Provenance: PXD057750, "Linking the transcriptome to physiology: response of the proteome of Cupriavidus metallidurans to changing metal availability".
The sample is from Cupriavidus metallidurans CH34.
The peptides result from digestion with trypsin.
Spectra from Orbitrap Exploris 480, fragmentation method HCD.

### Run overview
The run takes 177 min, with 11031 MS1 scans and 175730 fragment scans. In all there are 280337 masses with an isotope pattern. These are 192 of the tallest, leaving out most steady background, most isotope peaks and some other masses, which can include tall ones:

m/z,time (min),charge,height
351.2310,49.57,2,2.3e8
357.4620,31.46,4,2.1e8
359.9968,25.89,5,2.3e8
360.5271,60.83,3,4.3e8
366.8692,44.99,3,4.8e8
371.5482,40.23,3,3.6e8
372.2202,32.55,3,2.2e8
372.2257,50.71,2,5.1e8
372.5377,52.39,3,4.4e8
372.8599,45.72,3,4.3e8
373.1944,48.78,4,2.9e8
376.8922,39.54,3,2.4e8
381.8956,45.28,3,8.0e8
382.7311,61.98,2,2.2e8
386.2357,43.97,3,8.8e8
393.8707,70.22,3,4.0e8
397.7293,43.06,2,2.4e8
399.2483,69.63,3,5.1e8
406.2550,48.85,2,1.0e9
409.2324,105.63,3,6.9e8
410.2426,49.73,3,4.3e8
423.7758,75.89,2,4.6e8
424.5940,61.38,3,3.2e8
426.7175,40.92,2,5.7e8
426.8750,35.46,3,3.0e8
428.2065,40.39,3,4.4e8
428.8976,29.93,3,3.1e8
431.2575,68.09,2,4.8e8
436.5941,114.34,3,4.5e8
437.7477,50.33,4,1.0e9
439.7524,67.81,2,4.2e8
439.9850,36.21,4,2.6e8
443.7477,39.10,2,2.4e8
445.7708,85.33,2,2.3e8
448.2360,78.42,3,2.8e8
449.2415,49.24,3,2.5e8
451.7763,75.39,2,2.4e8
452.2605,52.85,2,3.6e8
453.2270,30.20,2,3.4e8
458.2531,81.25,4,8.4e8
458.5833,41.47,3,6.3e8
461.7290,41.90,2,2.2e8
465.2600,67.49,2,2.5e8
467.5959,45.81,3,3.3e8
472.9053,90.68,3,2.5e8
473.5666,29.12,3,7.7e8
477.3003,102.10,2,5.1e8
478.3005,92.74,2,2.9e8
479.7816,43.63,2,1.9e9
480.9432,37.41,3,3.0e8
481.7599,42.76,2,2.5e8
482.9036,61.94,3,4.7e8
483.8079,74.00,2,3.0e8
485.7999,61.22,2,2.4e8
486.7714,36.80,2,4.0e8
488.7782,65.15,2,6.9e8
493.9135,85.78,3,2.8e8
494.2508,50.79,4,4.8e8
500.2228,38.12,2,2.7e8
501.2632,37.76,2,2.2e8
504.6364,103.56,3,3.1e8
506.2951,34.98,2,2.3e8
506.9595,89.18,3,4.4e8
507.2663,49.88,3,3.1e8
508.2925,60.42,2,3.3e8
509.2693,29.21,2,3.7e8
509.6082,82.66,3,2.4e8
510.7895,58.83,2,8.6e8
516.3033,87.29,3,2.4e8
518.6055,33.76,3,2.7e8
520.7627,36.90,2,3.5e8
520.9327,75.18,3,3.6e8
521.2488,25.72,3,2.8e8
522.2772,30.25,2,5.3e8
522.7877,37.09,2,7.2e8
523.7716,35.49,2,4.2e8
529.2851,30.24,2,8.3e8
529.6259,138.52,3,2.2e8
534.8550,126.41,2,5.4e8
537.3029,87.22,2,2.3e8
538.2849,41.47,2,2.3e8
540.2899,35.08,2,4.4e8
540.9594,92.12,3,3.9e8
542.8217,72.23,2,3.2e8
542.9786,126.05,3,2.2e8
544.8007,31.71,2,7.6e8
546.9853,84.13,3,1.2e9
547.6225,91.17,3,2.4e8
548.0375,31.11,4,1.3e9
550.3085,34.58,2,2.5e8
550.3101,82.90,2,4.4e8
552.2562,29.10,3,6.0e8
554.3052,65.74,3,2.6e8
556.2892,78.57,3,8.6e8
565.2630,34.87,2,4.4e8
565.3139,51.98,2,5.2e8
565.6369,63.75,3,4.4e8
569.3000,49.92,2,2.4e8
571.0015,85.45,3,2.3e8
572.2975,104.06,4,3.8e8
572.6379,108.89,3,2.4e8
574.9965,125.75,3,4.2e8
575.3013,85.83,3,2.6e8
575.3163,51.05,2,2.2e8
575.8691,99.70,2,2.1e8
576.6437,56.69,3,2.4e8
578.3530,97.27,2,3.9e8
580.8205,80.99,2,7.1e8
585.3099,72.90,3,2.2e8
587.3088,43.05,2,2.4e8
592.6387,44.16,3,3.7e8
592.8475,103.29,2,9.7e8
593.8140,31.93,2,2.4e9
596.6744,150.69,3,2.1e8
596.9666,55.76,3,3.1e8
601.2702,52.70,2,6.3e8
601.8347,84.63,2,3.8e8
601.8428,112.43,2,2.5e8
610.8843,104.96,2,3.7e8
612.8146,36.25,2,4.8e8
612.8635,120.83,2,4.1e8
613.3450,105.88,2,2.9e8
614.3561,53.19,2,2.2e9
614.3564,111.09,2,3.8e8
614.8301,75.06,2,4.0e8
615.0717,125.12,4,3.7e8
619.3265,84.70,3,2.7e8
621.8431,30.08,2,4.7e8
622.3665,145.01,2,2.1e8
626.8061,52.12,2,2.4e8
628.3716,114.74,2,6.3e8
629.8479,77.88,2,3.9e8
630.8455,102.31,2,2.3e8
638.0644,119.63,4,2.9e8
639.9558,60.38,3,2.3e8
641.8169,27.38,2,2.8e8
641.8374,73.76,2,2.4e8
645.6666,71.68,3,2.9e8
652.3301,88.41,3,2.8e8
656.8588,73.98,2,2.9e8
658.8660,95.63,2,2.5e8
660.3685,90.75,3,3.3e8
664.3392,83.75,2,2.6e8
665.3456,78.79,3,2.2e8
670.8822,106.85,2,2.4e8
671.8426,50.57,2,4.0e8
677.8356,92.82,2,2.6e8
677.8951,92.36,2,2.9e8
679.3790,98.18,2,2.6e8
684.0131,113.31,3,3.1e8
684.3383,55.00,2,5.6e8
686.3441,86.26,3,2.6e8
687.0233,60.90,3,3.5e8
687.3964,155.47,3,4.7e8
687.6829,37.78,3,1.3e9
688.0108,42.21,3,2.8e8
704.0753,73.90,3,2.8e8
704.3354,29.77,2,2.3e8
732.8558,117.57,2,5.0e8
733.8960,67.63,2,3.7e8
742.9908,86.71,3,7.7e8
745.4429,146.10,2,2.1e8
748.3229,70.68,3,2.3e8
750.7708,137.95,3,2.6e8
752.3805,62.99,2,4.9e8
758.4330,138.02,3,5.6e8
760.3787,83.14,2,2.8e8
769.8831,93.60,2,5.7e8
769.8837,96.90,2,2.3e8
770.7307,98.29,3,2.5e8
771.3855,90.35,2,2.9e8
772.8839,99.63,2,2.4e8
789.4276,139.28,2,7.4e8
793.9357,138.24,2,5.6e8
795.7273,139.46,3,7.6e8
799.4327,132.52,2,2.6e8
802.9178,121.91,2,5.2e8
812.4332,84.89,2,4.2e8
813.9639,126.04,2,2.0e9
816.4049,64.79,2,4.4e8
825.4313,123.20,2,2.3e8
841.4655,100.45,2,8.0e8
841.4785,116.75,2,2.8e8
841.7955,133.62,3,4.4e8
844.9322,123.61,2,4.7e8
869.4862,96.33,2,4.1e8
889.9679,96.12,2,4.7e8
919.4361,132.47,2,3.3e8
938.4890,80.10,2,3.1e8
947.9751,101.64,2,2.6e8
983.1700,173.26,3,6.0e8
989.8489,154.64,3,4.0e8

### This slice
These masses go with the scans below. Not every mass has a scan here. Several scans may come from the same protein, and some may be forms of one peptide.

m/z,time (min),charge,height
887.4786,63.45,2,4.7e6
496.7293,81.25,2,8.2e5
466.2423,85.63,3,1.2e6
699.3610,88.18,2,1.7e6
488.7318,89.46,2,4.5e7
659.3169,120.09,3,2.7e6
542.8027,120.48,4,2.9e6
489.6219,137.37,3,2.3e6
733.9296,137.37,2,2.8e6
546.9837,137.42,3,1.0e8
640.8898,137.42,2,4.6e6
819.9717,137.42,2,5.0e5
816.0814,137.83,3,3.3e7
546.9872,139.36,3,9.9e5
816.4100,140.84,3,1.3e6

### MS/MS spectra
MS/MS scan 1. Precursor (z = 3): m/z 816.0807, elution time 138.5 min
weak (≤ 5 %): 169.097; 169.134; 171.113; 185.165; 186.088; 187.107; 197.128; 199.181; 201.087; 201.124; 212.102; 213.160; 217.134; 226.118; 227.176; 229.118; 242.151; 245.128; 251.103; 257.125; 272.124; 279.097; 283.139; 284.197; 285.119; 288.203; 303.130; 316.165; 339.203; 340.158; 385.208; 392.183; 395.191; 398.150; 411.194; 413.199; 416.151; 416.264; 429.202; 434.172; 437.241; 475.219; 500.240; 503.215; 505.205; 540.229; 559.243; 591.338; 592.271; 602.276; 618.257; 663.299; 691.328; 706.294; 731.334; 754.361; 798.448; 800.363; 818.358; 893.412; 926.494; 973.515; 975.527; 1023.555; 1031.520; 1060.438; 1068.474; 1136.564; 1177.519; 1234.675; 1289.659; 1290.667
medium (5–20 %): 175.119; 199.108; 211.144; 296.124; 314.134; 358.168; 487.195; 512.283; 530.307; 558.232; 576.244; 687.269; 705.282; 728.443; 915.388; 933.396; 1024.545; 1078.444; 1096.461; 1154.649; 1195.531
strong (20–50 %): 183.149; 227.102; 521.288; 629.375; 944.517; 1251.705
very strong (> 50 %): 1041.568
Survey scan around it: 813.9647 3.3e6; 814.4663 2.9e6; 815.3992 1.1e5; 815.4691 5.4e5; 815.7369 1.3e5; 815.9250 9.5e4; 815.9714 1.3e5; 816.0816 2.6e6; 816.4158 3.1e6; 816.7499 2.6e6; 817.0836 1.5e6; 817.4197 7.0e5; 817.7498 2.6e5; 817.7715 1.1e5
Ion assignments: 175.119 y1, 288.203 y2, 416.264 y3, 530.307 y4, 629.375 y5, 728.443 y6, 944.517 y8, 1041.568 y9, 521.288 y9(2+), 1154.649 y10, 1251.705 y11, 303.130 b4, 434.172 b5, 505.205 b6, 576.244 b7, 705.282 b8, 933.396 b10, 1096.461 b11, 1195.531 b12, 798.448 y7-NH3, 1023.555 y9-H2O, 1024.545 y9-NH3, 512.283 y9-H2O(2+), 1234.675 y11-NH3, 285.119 b4-H2O, 487.195 b6-H2O, 558.232 b7-H2O, 800.363 b9-H2O, 915.388 b10-H2O, 1078.444 b11-H2O, 1177.519 b12-H2O, 169.097 internal SV-H2O, 169.134 internal VP-CO, 183.149 internal PL-CO, 187.107 internal SV, 197.128 internal VP, 199.108 internal PE-CO, 201.087 internal AE, 201.124 internal LD-CO, 211.144 internal PL, 227.102 internal PE, 229.118 internal LD, 242.151 internal QI, 251.103 internal DY-CO, 272.124 internal AAE, 279.097 internal DY, 296.124 internal PES-H2O, 314.134 internal PES, 385.208 internal AAEL, 392.183 internal LDY, 437.241 internal PLPE, 475.219 internal DYVP
Likeliest peptide: SGGTMAAELDYVPLPESVVNQIR (very high)

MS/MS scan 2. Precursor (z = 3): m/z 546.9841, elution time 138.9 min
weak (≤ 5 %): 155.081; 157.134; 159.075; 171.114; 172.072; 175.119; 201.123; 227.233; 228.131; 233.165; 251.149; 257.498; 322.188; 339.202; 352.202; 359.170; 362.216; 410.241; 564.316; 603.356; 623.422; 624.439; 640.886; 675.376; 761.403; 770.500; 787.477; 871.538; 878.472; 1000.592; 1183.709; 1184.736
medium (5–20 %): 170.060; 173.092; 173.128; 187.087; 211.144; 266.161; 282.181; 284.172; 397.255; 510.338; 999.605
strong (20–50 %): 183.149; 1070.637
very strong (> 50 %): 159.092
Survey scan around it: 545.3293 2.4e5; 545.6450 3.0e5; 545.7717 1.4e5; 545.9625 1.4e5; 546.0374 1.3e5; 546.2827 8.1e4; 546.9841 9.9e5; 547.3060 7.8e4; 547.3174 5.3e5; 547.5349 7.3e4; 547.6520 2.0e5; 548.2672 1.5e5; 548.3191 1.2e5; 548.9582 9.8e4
Ion assignments: 284.172 y2, 397.255 y3, 510.338 y4, 623.422 y5, 770.500 y6, 871.538 y7, 999.605 y9, 1070.637 y10, 1183.709 y11, 640.886 y12(2+), 173.092 b2, 359.170 b3, 266.161 y2-H2O, 155.081 b2-H2O, 183.149 internal PI-CO, 211.144 internal PI, 251.149 internal LH, 282.181 internal PIA, 339.202 internal PIAG, 410.241 internal PIAGA, 159.092 imm. W
Likeliest peptide: TAWPIAGATFILLHK (very high)

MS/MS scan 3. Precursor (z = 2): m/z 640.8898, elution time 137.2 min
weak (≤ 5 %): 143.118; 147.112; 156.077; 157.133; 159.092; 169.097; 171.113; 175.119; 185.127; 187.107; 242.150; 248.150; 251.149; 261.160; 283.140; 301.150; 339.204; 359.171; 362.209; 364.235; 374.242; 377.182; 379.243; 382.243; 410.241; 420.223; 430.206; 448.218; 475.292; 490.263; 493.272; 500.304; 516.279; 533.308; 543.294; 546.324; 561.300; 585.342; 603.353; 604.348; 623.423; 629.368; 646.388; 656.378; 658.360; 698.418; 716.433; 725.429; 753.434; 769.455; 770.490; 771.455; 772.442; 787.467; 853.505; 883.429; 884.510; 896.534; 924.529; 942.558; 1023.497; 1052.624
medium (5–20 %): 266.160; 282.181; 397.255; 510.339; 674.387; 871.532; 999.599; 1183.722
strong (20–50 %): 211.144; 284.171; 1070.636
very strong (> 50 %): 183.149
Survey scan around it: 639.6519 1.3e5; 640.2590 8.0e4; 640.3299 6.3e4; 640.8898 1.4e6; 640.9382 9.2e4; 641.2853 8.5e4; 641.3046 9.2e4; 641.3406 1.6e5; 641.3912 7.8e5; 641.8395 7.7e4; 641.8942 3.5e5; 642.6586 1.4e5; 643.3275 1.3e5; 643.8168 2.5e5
Compared with scan 2, the neutral mass is about 358.17 Da lighter. The peaks in common include scan 2's y3, y4, y5, y6, y7, y9, y10 and y11.
Ion assignments: 147.112 y1, 284.171 y2, 397.255 y3, 510.339 y4, 623.423 y5, 770.490 y6, 871.532 y7, 999.599 y9, 500.304 y9(2+), 1070.636 y10, 1183.722 y11, 211.144 b2, 282.181 b3, 339.204 b4, 410.241 b5, 658.360 b7, 884.510 b9, 266.160 y2-H2O, 379.243 y3-H2O, 1052.624 y10-H2O, 493.272 b6-H2O, 753.434 b8-H2O, 183.149 a2, 382.243 a5, 157.133 internal IA-CO, 185.127 internal IA, 242.150 internal IAG, 251.149 internal LH, 261.160 internal FI, 301.150 internal AGAT, 362.209 internal TFI, 364.235 internal LLH, 374.242 internal FIL, 377.182 internal GATF, 475.292 internal TFIL
Likeliest peptide: PIAGATFILLHK (very high)

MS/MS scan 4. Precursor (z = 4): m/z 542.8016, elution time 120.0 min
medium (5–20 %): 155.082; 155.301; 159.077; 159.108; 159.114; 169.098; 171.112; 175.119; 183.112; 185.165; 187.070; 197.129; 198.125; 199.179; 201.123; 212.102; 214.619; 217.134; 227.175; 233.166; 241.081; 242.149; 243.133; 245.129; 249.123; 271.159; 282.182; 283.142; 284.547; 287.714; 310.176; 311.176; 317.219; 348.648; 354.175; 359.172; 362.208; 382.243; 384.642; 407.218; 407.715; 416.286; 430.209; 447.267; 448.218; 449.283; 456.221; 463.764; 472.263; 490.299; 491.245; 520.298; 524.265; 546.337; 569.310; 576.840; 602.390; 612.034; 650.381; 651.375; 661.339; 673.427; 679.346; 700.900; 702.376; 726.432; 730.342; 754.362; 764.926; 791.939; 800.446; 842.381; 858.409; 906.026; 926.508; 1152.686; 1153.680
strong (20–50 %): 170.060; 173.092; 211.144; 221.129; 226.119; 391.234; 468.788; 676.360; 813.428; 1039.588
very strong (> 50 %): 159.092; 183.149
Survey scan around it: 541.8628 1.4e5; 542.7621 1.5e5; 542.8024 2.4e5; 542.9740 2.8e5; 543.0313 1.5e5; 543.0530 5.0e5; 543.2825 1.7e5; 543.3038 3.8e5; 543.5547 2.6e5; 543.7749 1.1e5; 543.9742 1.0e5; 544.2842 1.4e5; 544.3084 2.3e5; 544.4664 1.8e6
Relative to scan 2, this peptide measures about 529.25 Da heavier. Recurring here: that scan's b2 and b3. Shifted by that mass: scan 2's y2 to 813.428 (y6 here), y3 to 926.508 (y7 here), y4 to 1039.588 (y8 here), y5 to 1152.686 (y9 here).
Ion assignments: 491.245 y4, 676.360 y5, 813.428 y6, 407.218 y6(2+), 926.508 y7, 463.764 y7(2+), 1039.588 y8, 520.298 y8(2+), 1152.686 y9, 576.840 y9(2+), 650.381 y10(2+), 700.900 y11(2+), 764.926 y13(2+), 800.446 y14(2+), 173.092 b2, 359.172 b3, 456.221 b4, 569.310 b5, 791.939 y14-NH3(2+), 155.082 b2-H2O, 242.149 internal IAG, 282.182 internal PIA, 362.208 internal TFI, 159.092 imm. W, 1153.680 y9+i
Likeliest peptide: TAWPIAGATFILLHK(+57.02)TQDK (moderate)

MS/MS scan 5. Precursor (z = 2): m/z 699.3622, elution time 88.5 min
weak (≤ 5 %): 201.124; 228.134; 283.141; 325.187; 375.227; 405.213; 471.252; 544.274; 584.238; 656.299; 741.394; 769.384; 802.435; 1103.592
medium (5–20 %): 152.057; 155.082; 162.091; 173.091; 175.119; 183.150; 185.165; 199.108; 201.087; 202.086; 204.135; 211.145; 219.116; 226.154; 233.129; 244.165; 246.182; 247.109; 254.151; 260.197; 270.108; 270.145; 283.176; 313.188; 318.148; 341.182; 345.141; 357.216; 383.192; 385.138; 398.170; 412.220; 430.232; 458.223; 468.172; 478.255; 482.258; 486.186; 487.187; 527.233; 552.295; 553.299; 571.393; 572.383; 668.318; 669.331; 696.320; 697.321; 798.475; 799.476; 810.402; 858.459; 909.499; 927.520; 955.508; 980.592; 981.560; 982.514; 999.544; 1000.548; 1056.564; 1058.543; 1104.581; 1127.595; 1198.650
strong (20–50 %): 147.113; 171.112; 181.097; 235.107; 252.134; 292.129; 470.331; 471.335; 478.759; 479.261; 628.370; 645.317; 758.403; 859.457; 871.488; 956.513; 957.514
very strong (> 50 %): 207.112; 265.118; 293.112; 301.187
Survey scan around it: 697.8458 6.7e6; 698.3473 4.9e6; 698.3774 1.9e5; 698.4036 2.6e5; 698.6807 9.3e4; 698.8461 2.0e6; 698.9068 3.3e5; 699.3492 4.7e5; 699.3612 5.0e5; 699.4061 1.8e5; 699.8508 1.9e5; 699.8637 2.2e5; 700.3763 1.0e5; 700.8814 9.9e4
Ion assignments: 147.113 y1, 204.135 y2, 301.187 y3, 430.232 y4, 544.274 y5, 645.317 y6, 758.403 y7, 871.488 y8, 999.544 y9, 235.107 b2, 398.170 b3, 283.176 y3-H2O, 412.220 y4-H2O, 982.514 y9-NH3, 207.112 a2, 345.141 internal TNE, 405.213 internal YQI, 458.223 internal LTNE, 1000.548 y9+i
Likeliest peptide: SFYQILTNEPGK with an M+1 precursor (very high)

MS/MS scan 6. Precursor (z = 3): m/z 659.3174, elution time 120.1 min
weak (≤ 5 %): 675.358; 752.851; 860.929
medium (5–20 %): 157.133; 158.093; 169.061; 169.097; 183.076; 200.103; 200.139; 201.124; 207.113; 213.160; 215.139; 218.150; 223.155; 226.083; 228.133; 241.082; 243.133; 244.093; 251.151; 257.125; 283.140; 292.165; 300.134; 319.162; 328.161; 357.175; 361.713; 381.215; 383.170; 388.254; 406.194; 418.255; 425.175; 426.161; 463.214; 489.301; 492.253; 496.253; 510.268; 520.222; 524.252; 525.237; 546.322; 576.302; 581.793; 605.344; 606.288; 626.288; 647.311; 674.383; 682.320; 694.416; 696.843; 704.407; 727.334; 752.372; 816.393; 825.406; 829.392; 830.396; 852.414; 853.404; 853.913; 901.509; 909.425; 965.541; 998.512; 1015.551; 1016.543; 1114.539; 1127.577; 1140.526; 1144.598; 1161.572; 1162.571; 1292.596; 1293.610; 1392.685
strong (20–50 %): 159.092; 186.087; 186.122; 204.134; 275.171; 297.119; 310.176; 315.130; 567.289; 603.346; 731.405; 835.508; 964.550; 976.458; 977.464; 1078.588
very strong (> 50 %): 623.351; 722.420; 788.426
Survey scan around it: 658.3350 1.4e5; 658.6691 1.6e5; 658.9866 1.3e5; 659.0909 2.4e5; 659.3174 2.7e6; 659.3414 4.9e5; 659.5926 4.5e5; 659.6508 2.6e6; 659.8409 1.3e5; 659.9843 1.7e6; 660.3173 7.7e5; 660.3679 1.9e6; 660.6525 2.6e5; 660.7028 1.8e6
Ion assignments: 310.176 y2, 381.215 y3, 567.289 y4, 682.320 y5, 829.392 y6, 976.458 y7, 1161.572 y8, 1292.596 y9, 853.404 y13(2+), 328.161 b4, 292.165 y2-H2O, 406.194 y6-H2O(2+), 159.092 imm. W, 853.913 y13(2+)+i
Likeliest peptide: AAQGQEVMK(+57.02)FFDWAYK (low)

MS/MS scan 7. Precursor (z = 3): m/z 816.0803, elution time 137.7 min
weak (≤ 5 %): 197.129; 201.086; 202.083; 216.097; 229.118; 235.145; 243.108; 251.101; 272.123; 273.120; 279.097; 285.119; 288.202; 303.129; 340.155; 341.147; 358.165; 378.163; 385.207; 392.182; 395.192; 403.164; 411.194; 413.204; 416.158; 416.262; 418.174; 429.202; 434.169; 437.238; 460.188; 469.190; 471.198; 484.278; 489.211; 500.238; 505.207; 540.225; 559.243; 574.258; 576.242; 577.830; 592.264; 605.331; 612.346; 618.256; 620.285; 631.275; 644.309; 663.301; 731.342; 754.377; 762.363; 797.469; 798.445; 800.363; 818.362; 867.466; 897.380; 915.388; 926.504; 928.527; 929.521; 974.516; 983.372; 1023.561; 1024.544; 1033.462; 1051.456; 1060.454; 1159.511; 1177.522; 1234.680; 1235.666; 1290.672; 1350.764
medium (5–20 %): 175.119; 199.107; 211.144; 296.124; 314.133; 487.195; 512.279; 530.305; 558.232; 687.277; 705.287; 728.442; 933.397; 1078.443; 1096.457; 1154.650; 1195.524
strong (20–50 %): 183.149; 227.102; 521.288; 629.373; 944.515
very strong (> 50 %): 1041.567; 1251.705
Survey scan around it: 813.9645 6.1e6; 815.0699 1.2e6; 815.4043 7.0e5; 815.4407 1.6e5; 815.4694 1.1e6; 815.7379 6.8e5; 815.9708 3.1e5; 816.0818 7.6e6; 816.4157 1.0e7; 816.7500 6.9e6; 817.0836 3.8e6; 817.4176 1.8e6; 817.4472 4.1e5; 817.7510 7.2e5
Same precursor as scan 1. The peaks in common include that scan's y4, y5, y6, y8, y9, y9(2+), y10 and y11.
Ion assignments: 175.119 y1, 288.202 y2, 416.262 y3, 530.305 y4, 629.373 y5, 728.442 y6, 944.515 y8, 1041.567 y9, 521.288 y9(2+), 1154.650 y10, 577.830 y10(2+), 1251.705 y11, 1350.764 y12, 202.083 b3, 303.129 b4, 434.169 b5, 505.207 b6, 576.242 b7, 705.287 b8, 818.362 b9, 933.397 b10, 1096.457 b11, 1195.524 b12, 612.346 y5-NH3, 797.469 y7-H2O, 798.445 y7-NH3, 926.504 y8-H2O, 1023.561 y9-H2O, 1024.544 y9-NH3, 512.279 y9-H2O(2+), 1234.680 y11-NH3, 285.119 b4-H2O, 416.158 b5-H2O, 487.195 b6-H2O, 558.232 b7-H2O, 687.277 b8-H2O, 800.363 b9-H2O, 915.388 b10-H2O, 1078.443 b11-H2O, 1177.522 b12-H2O, 183.149 internal PL-CO, 197.129 internal VP, 199.107 internal PE-CO, 201.086 internal AE, 211.144 internal PL, 216.097 internal GGT, 227.102 internal PE, 229.118 internal LD, 243.108 internal NQ, 251.101 internal DY-CO, 272.123 internal AAE, 279.097 internal DY, 296.124 internal PES-H2O, 314.133 internal PES, 378.163 internal DYV, 385.207 internal AAEL, 392.182 internal LDY, 403.164 internal MAAE, 413.204 internal PESV, 437.238 internal PLPE
Likeliest peptide: SGGTMAAELDYVPLPESVVNQIR (very high)

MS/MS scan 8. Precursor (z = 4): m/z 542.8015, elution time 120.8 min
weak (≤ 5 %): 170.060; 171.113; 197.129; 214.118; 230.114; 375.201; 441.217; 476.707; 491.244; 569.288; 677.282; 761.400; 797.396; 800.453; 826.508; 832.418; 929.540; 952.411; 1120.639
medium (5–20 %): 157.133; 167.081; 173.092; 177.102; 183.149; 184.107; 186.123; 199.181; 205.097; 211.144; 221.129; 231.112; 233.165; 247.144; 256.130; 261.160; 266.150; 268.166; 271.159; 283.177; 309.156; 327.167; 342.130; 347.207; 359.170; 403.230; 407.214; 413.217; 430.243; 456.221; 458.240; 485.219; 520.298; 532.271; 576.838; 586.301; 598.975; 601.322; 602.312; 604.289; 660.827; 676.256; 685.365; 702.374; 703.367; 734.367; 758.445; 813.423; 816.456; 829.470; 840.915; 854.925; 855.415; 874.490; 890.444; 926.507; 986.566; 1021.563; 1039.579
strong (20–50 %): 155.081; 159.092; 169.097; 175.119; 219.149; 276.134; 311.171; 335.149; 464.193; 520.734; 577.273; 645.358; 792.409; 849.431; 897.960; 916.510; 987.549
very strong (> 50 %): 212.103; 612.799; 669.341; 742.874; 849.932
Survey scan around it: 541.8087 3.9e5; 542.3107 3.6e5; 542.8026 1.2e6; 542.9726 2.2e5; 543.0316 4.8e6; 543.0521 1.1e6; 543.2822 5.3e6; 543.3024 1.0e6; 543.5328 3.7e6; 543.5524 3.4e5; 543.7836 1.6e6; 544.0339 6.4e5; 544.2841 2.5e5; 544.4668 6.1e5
Ion assignments: 491.244 y4, 813.423 y6, 407.214 y6(2+), 926.507 y7, 1039.579 y8, 520.298 y8(2+), 347.207 y8(3+), 576.838 y9(2+), 800.453 y14(2+), 173.092 b2, 359.170 b3, 456.221 b4, 1021.563 y8-H2O, 155.081 b2-H2O, 159.092 imm. W
Likeliest peptide: TAWPIAGATFILLHK(+57.02)TQDK (very low) / TAWPIAGATFILLH(+57.02)KTQDK (very low)
The fragments leave the site open.

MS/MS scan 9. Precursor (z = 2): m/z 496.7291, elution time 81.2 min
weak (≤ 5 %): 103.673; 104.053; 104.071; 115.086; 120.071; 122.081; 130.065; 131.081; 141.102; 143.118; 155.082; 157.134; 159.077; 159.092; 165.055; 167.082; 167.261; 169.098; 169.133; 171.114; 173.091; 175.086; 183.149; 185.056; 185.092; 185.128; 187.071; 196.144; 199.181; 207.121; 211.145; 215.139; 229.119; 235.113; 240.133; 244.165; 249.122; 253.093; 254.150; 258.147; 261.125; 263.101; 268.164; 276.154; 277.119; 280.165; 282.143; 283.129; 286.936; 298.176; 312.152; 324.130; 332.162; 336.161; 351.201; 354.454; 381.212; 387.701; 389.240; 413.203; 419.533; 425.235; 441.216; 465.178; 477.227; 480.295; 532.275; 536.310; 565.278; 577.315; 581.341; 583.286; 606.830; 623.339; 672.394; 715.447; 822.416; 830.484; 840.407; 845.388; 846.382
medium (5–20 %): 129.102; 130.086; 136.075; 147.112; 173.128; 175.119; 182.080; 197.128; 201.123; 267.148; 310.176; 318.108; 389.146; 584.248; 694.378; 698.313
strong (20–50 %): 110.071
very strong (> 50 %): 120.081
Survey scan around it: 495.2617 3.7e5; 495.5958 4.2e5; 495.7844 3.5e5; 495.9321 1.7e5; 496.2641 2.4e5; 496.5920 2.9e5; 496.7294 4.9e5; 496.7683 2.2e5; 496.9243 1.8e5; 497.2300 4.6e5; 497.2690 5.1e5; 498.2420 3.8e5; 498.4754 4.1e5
Ion assignments: 147.112 y1, 310.176 y2, 381.212 y3, 583.286 y4, 698.313 y5, 845.388 y6, 129.102 y1-H2O, 130.086 y1-NH3, 565.278 y4-H2O, 267.148 a2, 389.146 internal DW(+15.99)A, 465.178 internal FDW(+15.99), 120.081 imm. F, 136.075 imm. Y, 159.092 imm. W
Likeliest peptide: FFDW(+15.99)AYK (moderate)

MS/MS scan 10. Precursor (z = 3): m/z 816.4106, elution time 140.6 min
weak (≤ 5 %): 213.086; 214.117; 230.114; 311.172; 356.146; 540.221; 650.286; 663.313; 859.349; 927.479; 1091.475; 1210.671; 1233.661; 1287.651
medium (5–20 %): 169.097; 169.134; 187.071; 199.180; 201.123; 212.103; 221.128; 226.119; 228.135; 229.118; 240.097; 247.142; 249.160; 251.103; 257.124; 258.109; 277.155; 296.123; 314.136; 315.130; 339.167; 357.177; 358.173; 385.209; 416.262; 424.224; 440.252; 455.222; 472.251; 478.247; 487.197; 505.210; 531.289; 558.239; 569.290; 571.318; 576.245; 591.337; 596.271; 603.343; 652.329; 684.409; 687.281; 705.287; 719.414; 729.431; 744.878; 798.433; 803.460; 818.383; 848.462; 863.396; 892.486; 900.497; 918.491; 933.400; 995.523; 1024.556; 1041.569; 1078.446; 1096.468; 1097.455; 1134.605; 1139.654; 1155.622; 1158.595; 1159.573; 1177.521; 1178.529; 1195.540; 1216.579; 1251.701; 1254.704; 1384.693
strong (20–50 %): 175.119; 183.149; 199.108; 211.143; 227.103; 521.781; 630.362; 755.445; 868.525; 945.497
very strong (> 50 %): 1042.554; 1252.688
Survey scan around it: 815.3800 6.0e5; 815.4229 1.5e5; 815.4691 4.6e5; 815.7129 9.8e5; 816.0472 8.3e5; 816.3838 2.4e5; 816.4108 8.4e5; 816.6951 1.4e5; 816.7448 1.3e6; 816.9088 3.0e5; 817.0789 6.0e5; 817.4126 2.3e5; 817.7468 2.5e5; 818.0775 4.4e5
Against scan 1, the neutral mass is about 0.99 Da heavier. Recurring here: scan 1's b6, b7, b8, b10, b11, b12, y1 and y3. Moved by the same mass: that scan's y4 to 531.289, y5 to 630.362, y6 to 729.431, y8 to 945.497, y9 to 1042.554.
Ion assignments: 175.119 y1, 416.262 y3, 531.289 y4, 630.362 y5, 729.431 y6, 945.497 y8, 1042.554 y9, 521.781 y9(2+), 1252.688 y11, 505.210 b6, 576.245 b7, 705.287 b8, 818.383 b9, 933.400 b10, 1096.468 b11, 1195.540 b12, 927.479 y8-H2O, 1024.556 y9-H2O, 487.197 b6-H2O, 558.239 b7-H2O, 687.281 b8-H2O, 1078.446 b11-H2O, 1177.521 b12-H2O, 296.123 internal PES-H2O, 314.136 internal PES, 357.177 internal N(+0.98)QI, 385.209 internal AAEL, 1178.529 b12-H2O+i
Likeliest peptide: SGGTMAAELDYVPLPESVVN(+0.98)QIR (very high)

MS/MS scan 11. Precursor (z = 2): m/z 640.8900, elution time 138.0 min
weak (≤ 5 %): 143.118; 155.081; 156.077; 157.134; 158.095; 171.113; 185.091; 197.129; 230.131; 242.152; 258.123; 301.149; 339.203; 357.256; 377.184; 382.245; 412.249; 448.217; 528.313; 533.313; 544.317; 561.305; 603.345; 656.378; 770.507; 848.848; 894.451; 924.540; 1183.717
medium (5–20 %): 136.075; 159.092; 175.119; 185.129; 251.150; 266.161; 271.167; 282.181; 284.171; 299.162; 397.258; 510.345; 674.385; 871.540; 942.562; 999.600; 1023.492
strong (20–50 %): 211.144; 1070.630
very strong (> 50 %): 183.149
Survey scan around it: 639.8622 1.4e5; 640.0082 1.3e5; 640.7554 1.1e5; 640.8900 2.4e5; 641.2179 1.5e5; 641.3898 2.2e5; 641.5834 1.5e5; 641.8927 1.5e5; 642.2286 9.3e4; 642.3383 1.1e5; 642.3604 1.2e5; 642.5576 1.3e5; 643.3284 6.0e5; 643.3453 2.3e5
The same precursor as scan 3. The peaks in common include that scan's b4, y2, y3, y4, y7, y9, y10 and y11.
Ion assignments: 284.171 y2, 397.258 y3, 510.345 y4, 871.540 y7, 942.562 y8, 999.600 y9, 1070.630 y10, 1183.717 y11, 211.144 b2, 282.181 b3, 339.203 b4, 266.161 y2-H2O, 183.149 a2, 157.134 internal IA-CO, 185.129 internal IA, 242.152 internal IAG, 251.150 internal LH, 301.149 internal AGAT, 377.184 internal GATF
Likeliest peptide: PIAGATFILLHK (very high)

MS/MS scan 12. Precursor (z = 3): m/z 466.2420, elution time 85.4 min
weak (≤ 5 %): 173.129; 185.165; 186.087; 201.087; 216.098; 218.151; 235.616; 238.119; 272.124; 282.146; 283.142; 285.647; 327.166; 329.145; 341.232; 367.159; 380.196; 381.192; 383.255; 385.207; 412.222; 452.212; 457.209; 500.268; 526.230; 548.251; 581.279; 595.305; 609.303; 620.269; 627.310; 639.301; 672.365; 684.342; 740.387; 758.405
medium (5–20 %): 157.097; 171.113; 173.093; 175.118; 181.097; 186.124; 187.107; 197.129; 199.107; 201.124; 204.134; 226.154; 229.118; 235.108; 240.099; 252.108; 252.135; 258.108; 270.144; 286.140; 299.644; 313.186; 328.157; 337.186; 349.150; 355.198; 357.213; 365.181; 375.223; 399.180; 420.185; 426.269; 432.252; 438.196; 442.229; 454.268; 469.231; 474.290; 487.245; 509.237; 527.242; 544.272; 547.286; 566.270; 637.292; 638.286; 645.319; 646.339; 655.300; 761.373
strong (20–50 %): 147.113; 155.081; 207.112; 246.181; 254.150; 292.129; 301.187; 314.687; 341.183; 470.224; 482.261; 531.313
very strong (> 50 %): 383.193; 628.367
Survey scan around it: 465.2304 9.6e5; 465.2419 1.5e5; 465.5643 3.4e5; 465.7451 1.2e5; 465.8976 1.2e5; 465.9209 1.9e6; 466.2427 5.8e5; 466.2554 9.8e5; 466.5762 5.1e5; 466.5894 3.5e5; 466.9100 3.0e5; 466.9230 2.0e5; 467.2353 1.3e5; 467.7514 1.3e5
Ion assignments: 147.113 y1, 204.134 y2, 301.187 y3, 544.272 y5, 645.319 y6, 758.405 y7, 235.108 b2, 526.230 b4, 186.124 y2-H2O, 187.107 y2-NH3, 412.222 y4-H2O, 527.242 y5-NH3, 627.310 y6-H2O, 740.387 y7-H2O, 646.339 y11-H2O(2+), 207.112 a2
Likeliest peptide: SFYQILTNEPGK (high)

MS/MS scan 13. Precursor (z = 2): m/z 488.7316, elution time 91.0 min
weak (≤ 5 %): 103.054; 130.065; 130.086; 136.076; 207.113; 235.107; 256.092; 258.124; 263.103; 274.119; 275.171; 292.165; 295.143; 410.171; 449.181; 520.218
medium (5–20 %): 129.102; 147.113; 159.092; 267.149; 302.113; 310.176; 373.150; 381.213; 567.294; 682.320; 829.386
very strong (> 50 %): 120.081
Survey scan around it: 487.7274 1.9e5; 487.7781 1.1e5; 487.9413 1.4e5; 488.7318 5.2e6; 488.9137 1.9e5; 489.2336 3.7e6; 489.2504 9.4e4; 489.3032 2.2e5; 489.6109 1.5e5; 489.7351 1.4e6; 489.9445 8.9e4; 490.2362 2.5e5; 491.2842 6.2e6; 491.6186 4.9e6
Ion assignments: 147.113 y1, 310.176 y2, 381.213 y3, 567.294 y4, 682.320 y5, 829.386 y6, 295.143 b2, 410.171 b3, 129.102 y1-H2O, 130.086 y1-NH3, 292.165 y2-H2O, 267.149 a2, 207.113 internal AY-CO, 235.107 internal AY, 258.124 internal WA, 263.103 internal FD, 274.119 internal DW-CO, 302.113 internal DW, 373.150 internal DWA, 449.181 internal FDW, 520.218 internal FDWA, 120.081 imm. F, 136.076 imm. Y, 159.092 imm. W
Likeliest peptide: FFDWAYK (very high)

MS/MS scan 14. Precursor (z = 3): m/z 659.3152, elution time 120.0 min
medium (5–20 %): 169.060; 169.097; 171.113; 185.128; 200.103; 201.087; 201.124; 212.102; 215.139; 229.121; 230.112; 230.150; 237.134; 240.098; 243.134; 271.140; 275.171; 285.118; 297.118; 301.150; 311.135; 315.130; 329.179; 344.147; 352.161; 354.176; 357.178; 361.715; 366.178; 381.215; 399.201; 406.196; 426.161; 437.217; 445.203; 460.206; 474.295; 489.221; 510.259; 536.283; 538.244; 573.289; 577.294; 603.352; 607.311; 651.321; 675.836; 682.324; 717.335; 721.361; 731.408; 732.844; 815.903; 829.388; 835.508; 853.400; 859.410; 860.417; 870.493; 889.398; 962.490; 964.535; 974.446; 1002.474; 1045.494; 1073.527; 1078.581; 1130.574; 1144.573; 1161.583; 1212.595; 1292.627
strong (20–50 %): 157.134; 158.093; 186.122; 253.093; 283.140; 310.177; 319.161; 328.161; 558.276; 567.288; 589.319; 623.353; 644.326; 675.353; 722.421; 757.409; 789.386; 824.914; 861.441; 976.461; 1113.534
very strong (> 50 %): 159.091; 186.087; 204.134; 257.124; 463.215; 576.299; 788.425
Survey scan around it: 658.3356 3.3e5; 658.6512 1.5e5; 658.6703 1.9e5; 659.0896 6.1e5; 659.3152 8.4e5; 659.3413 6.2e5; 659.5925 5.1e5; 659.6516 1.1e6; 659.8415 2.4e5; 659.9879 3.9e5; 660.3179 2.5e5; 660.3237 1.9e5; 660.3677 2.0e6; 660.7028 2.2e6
Against scan 13, the neutral mass is about 999.48 Da heavier. Shared peaks include scan 13's y2, y3, y4, y5 and y6.
Ion assignments: 310.177 y2, 381.215 y3, 567.288 y4, 682.324 y5, 829.388 y6, 976.461 y7, 1161.583 y8, 1292.627 y9, 853.400 y13(2+), 271.140 b3, 328.161 b4, 406.196 y6-H2O(2+), 815.903 y12-H2O(2+), 311.135 b4-NH3, 159.091 imm. W
Likeliest peptide: AAQGQEVMK(+57.02)FFDWAYK (high)

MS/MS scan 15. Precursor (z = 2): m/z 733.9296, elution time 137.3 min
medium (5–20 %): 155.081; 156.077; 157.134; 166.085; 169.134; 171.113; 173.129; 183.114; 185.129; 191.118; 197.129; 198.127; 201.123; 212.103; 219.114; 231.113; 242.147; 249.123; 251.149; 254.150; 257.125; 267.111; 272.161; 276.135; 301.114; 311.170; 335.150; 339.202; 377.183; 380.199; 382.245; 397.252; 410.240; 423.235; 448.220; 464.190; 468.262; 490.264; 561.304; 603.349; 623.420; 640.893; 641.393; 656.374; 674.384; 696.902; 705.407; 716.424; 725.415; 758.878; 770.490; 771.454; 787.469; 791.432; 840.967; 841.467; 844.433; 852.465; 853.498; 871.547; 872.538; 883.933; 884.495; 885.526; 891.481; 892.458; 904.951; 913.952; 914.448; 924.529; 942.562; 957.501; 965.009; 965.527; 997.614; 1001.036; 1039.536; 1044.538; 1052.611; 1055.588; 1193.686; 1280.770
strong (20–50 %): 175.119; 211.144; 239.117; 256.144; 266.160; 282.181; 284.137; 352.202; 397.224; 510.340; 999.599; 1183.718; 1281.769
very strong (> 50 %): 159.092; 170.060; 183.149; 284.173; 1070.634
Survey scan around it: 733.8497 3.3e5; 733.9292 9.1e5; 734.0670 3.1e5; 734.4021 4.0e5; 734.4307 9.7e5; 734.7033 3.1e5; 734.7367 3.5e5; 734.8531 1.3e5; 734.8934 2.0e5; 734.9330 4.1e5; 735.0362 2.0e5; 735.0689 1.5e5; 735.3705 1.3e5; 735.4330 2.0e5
Against scan 2, the neutral mass is about 172.09 Da lighter. The peaks in common include scan 2's y4, y5, y6, y7, y9, y10, y11 and y12(2+).
Ion assignments: 284.173 y2, 397.252 y3, 510.340 y4, 623.420 y5, 770.490 y6, 871.547 y7, 942.562 y8, 999.599 y9, 1070.634 y10, 1183.718 y11, 1280.770 y12, 640.893 y12(2+), 284.137 b2, 397.224 b3, 468.262 b4, 844.433 b8, 957.501 b9, 266.160 y2-H2O, 1052.611 b10-H2O, 256.144 a2, 725.415 parent-NH3(2+), 242.147 internal IAG, 282.181 internal PIA, 339.202 internal PIAG, 377.183 internal GATF, 410.240 internal PIAGA, 159.092 imm. W, 641.393 y12(2+)+i, 1281.769 y12+i
Likeliest peptide: WPIAGATFILLHK (very high)

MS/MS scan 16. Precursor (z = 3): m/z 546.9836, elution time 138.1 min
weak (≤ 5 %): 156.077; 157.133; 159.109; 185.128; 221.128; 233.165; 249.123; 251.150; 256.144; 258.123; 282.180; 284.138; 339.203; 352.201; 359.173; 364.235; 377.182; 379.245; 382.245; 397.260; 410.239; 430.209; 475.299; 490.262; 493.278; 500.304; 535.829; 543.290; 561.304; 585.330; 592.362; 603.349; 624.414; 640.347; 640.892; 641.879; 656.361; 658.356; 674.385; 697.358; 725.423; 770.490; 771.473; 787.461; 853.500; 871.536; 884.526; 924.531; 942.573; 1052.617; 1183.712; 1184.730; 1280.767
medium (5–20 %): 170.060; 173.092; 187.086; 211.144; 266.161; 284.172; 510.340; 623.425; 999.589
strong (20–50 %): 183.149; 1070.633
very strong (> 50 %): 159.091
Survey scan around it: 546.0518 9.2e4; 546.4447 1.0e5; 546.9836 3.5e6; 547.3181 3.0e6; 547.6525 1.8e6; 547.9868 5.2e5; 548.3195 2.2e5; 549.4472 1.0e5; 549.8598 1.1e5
Same precursor as scan 2. Shared peaks include scan 2's y4, y5, y6, y7, y9, y10, y11 and y12(2+).
Ion assignments: 284.172 y2, 397.260 y3, 510.340 y4, 623.425 y5, 770.490 y6, 871.536 y7, 942.573 y8, 999.589 y9, 500.304 y9(2+), 1070.633 y10, 535.829 y10(2+), 1183.712 y11, 592.362 y11(2+), 1280.767 y12, 640.892 y12(2+), 173.092 b2, 359.173 b3, 640.347 b6, 697.358 b7, 266.161 y2-H2O, 379.245 y3-H2O, 1052.617 y10-H2O, 725.423 y13-NH3(2+), 157.133 internal IA-CO, 183.149 internal PI-CO, 185.128 internal IA, 211.144 internal PI, 221.128 internal TF-CO, 249.123 internal TF, 251.150 internal LH, 256.144 internal WP-CO, 258.123 internal AW, 282.180 internal PIA, 284.138 internal WP, 339.203 internal PIAG, 364.235 internal LLH, 377.182 internal GATF, 410.239 internal PIAGA, 159.091 imm. W
Likeliest peptide: TAWPIAGATFILLHK (very high)

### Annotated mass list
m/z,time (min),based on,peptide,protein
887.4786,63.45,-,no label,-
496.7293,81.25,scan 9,FFDW(+15.99)AYK (uncertain),"pstS, if the peptide is right"
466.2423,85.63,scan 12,SFYQILTNEPGK,pstS
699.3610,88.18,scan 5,SFYQILTNEPGK with an M+1 precursor,pstS
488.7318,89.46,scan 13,FFDWAYK,pstS
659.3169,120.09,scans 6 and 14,AAQGQEVMK(+57.02)FFDWAYK,pstS
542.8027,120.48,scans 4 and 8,TAWPIAGATFILLHK(+57.02)TQDK (uncertain),"pstS, if the peptide is right"
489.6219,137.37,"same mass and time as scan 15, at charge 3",WPIAGATFILLHK,pstS
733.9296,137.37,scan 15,WPIAGATFILLHK,pstS
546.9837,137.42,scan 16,TAWPIAGATFILLHK,pstS
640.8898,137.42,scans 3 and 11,PIAGATFILLHK,pstS
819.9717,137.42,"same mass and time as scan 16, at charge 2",TAWPIAGATFILLHK,pstS
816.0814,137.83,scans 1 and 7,SGGTMAAELDYVPLPESVVNQIR,pstS
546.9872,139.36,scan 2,TAWPIAGATFILLHK,pstS
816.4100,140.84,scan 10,SGGTMAAELDYVPLPESVVN(+0.98)QIR,pstS

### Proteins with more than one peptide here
- Scans 1, 2, 3, 5, 7, 10, 11, 12, 13, 14, 15 and 16: 7 peptides of Phosphate-binding protein PstS (pstS, Q1LLB2). These scans cover residues 258-284 and 289-327 of its 343 residues. Scans 4, 6, 8 and 9 may belong here too.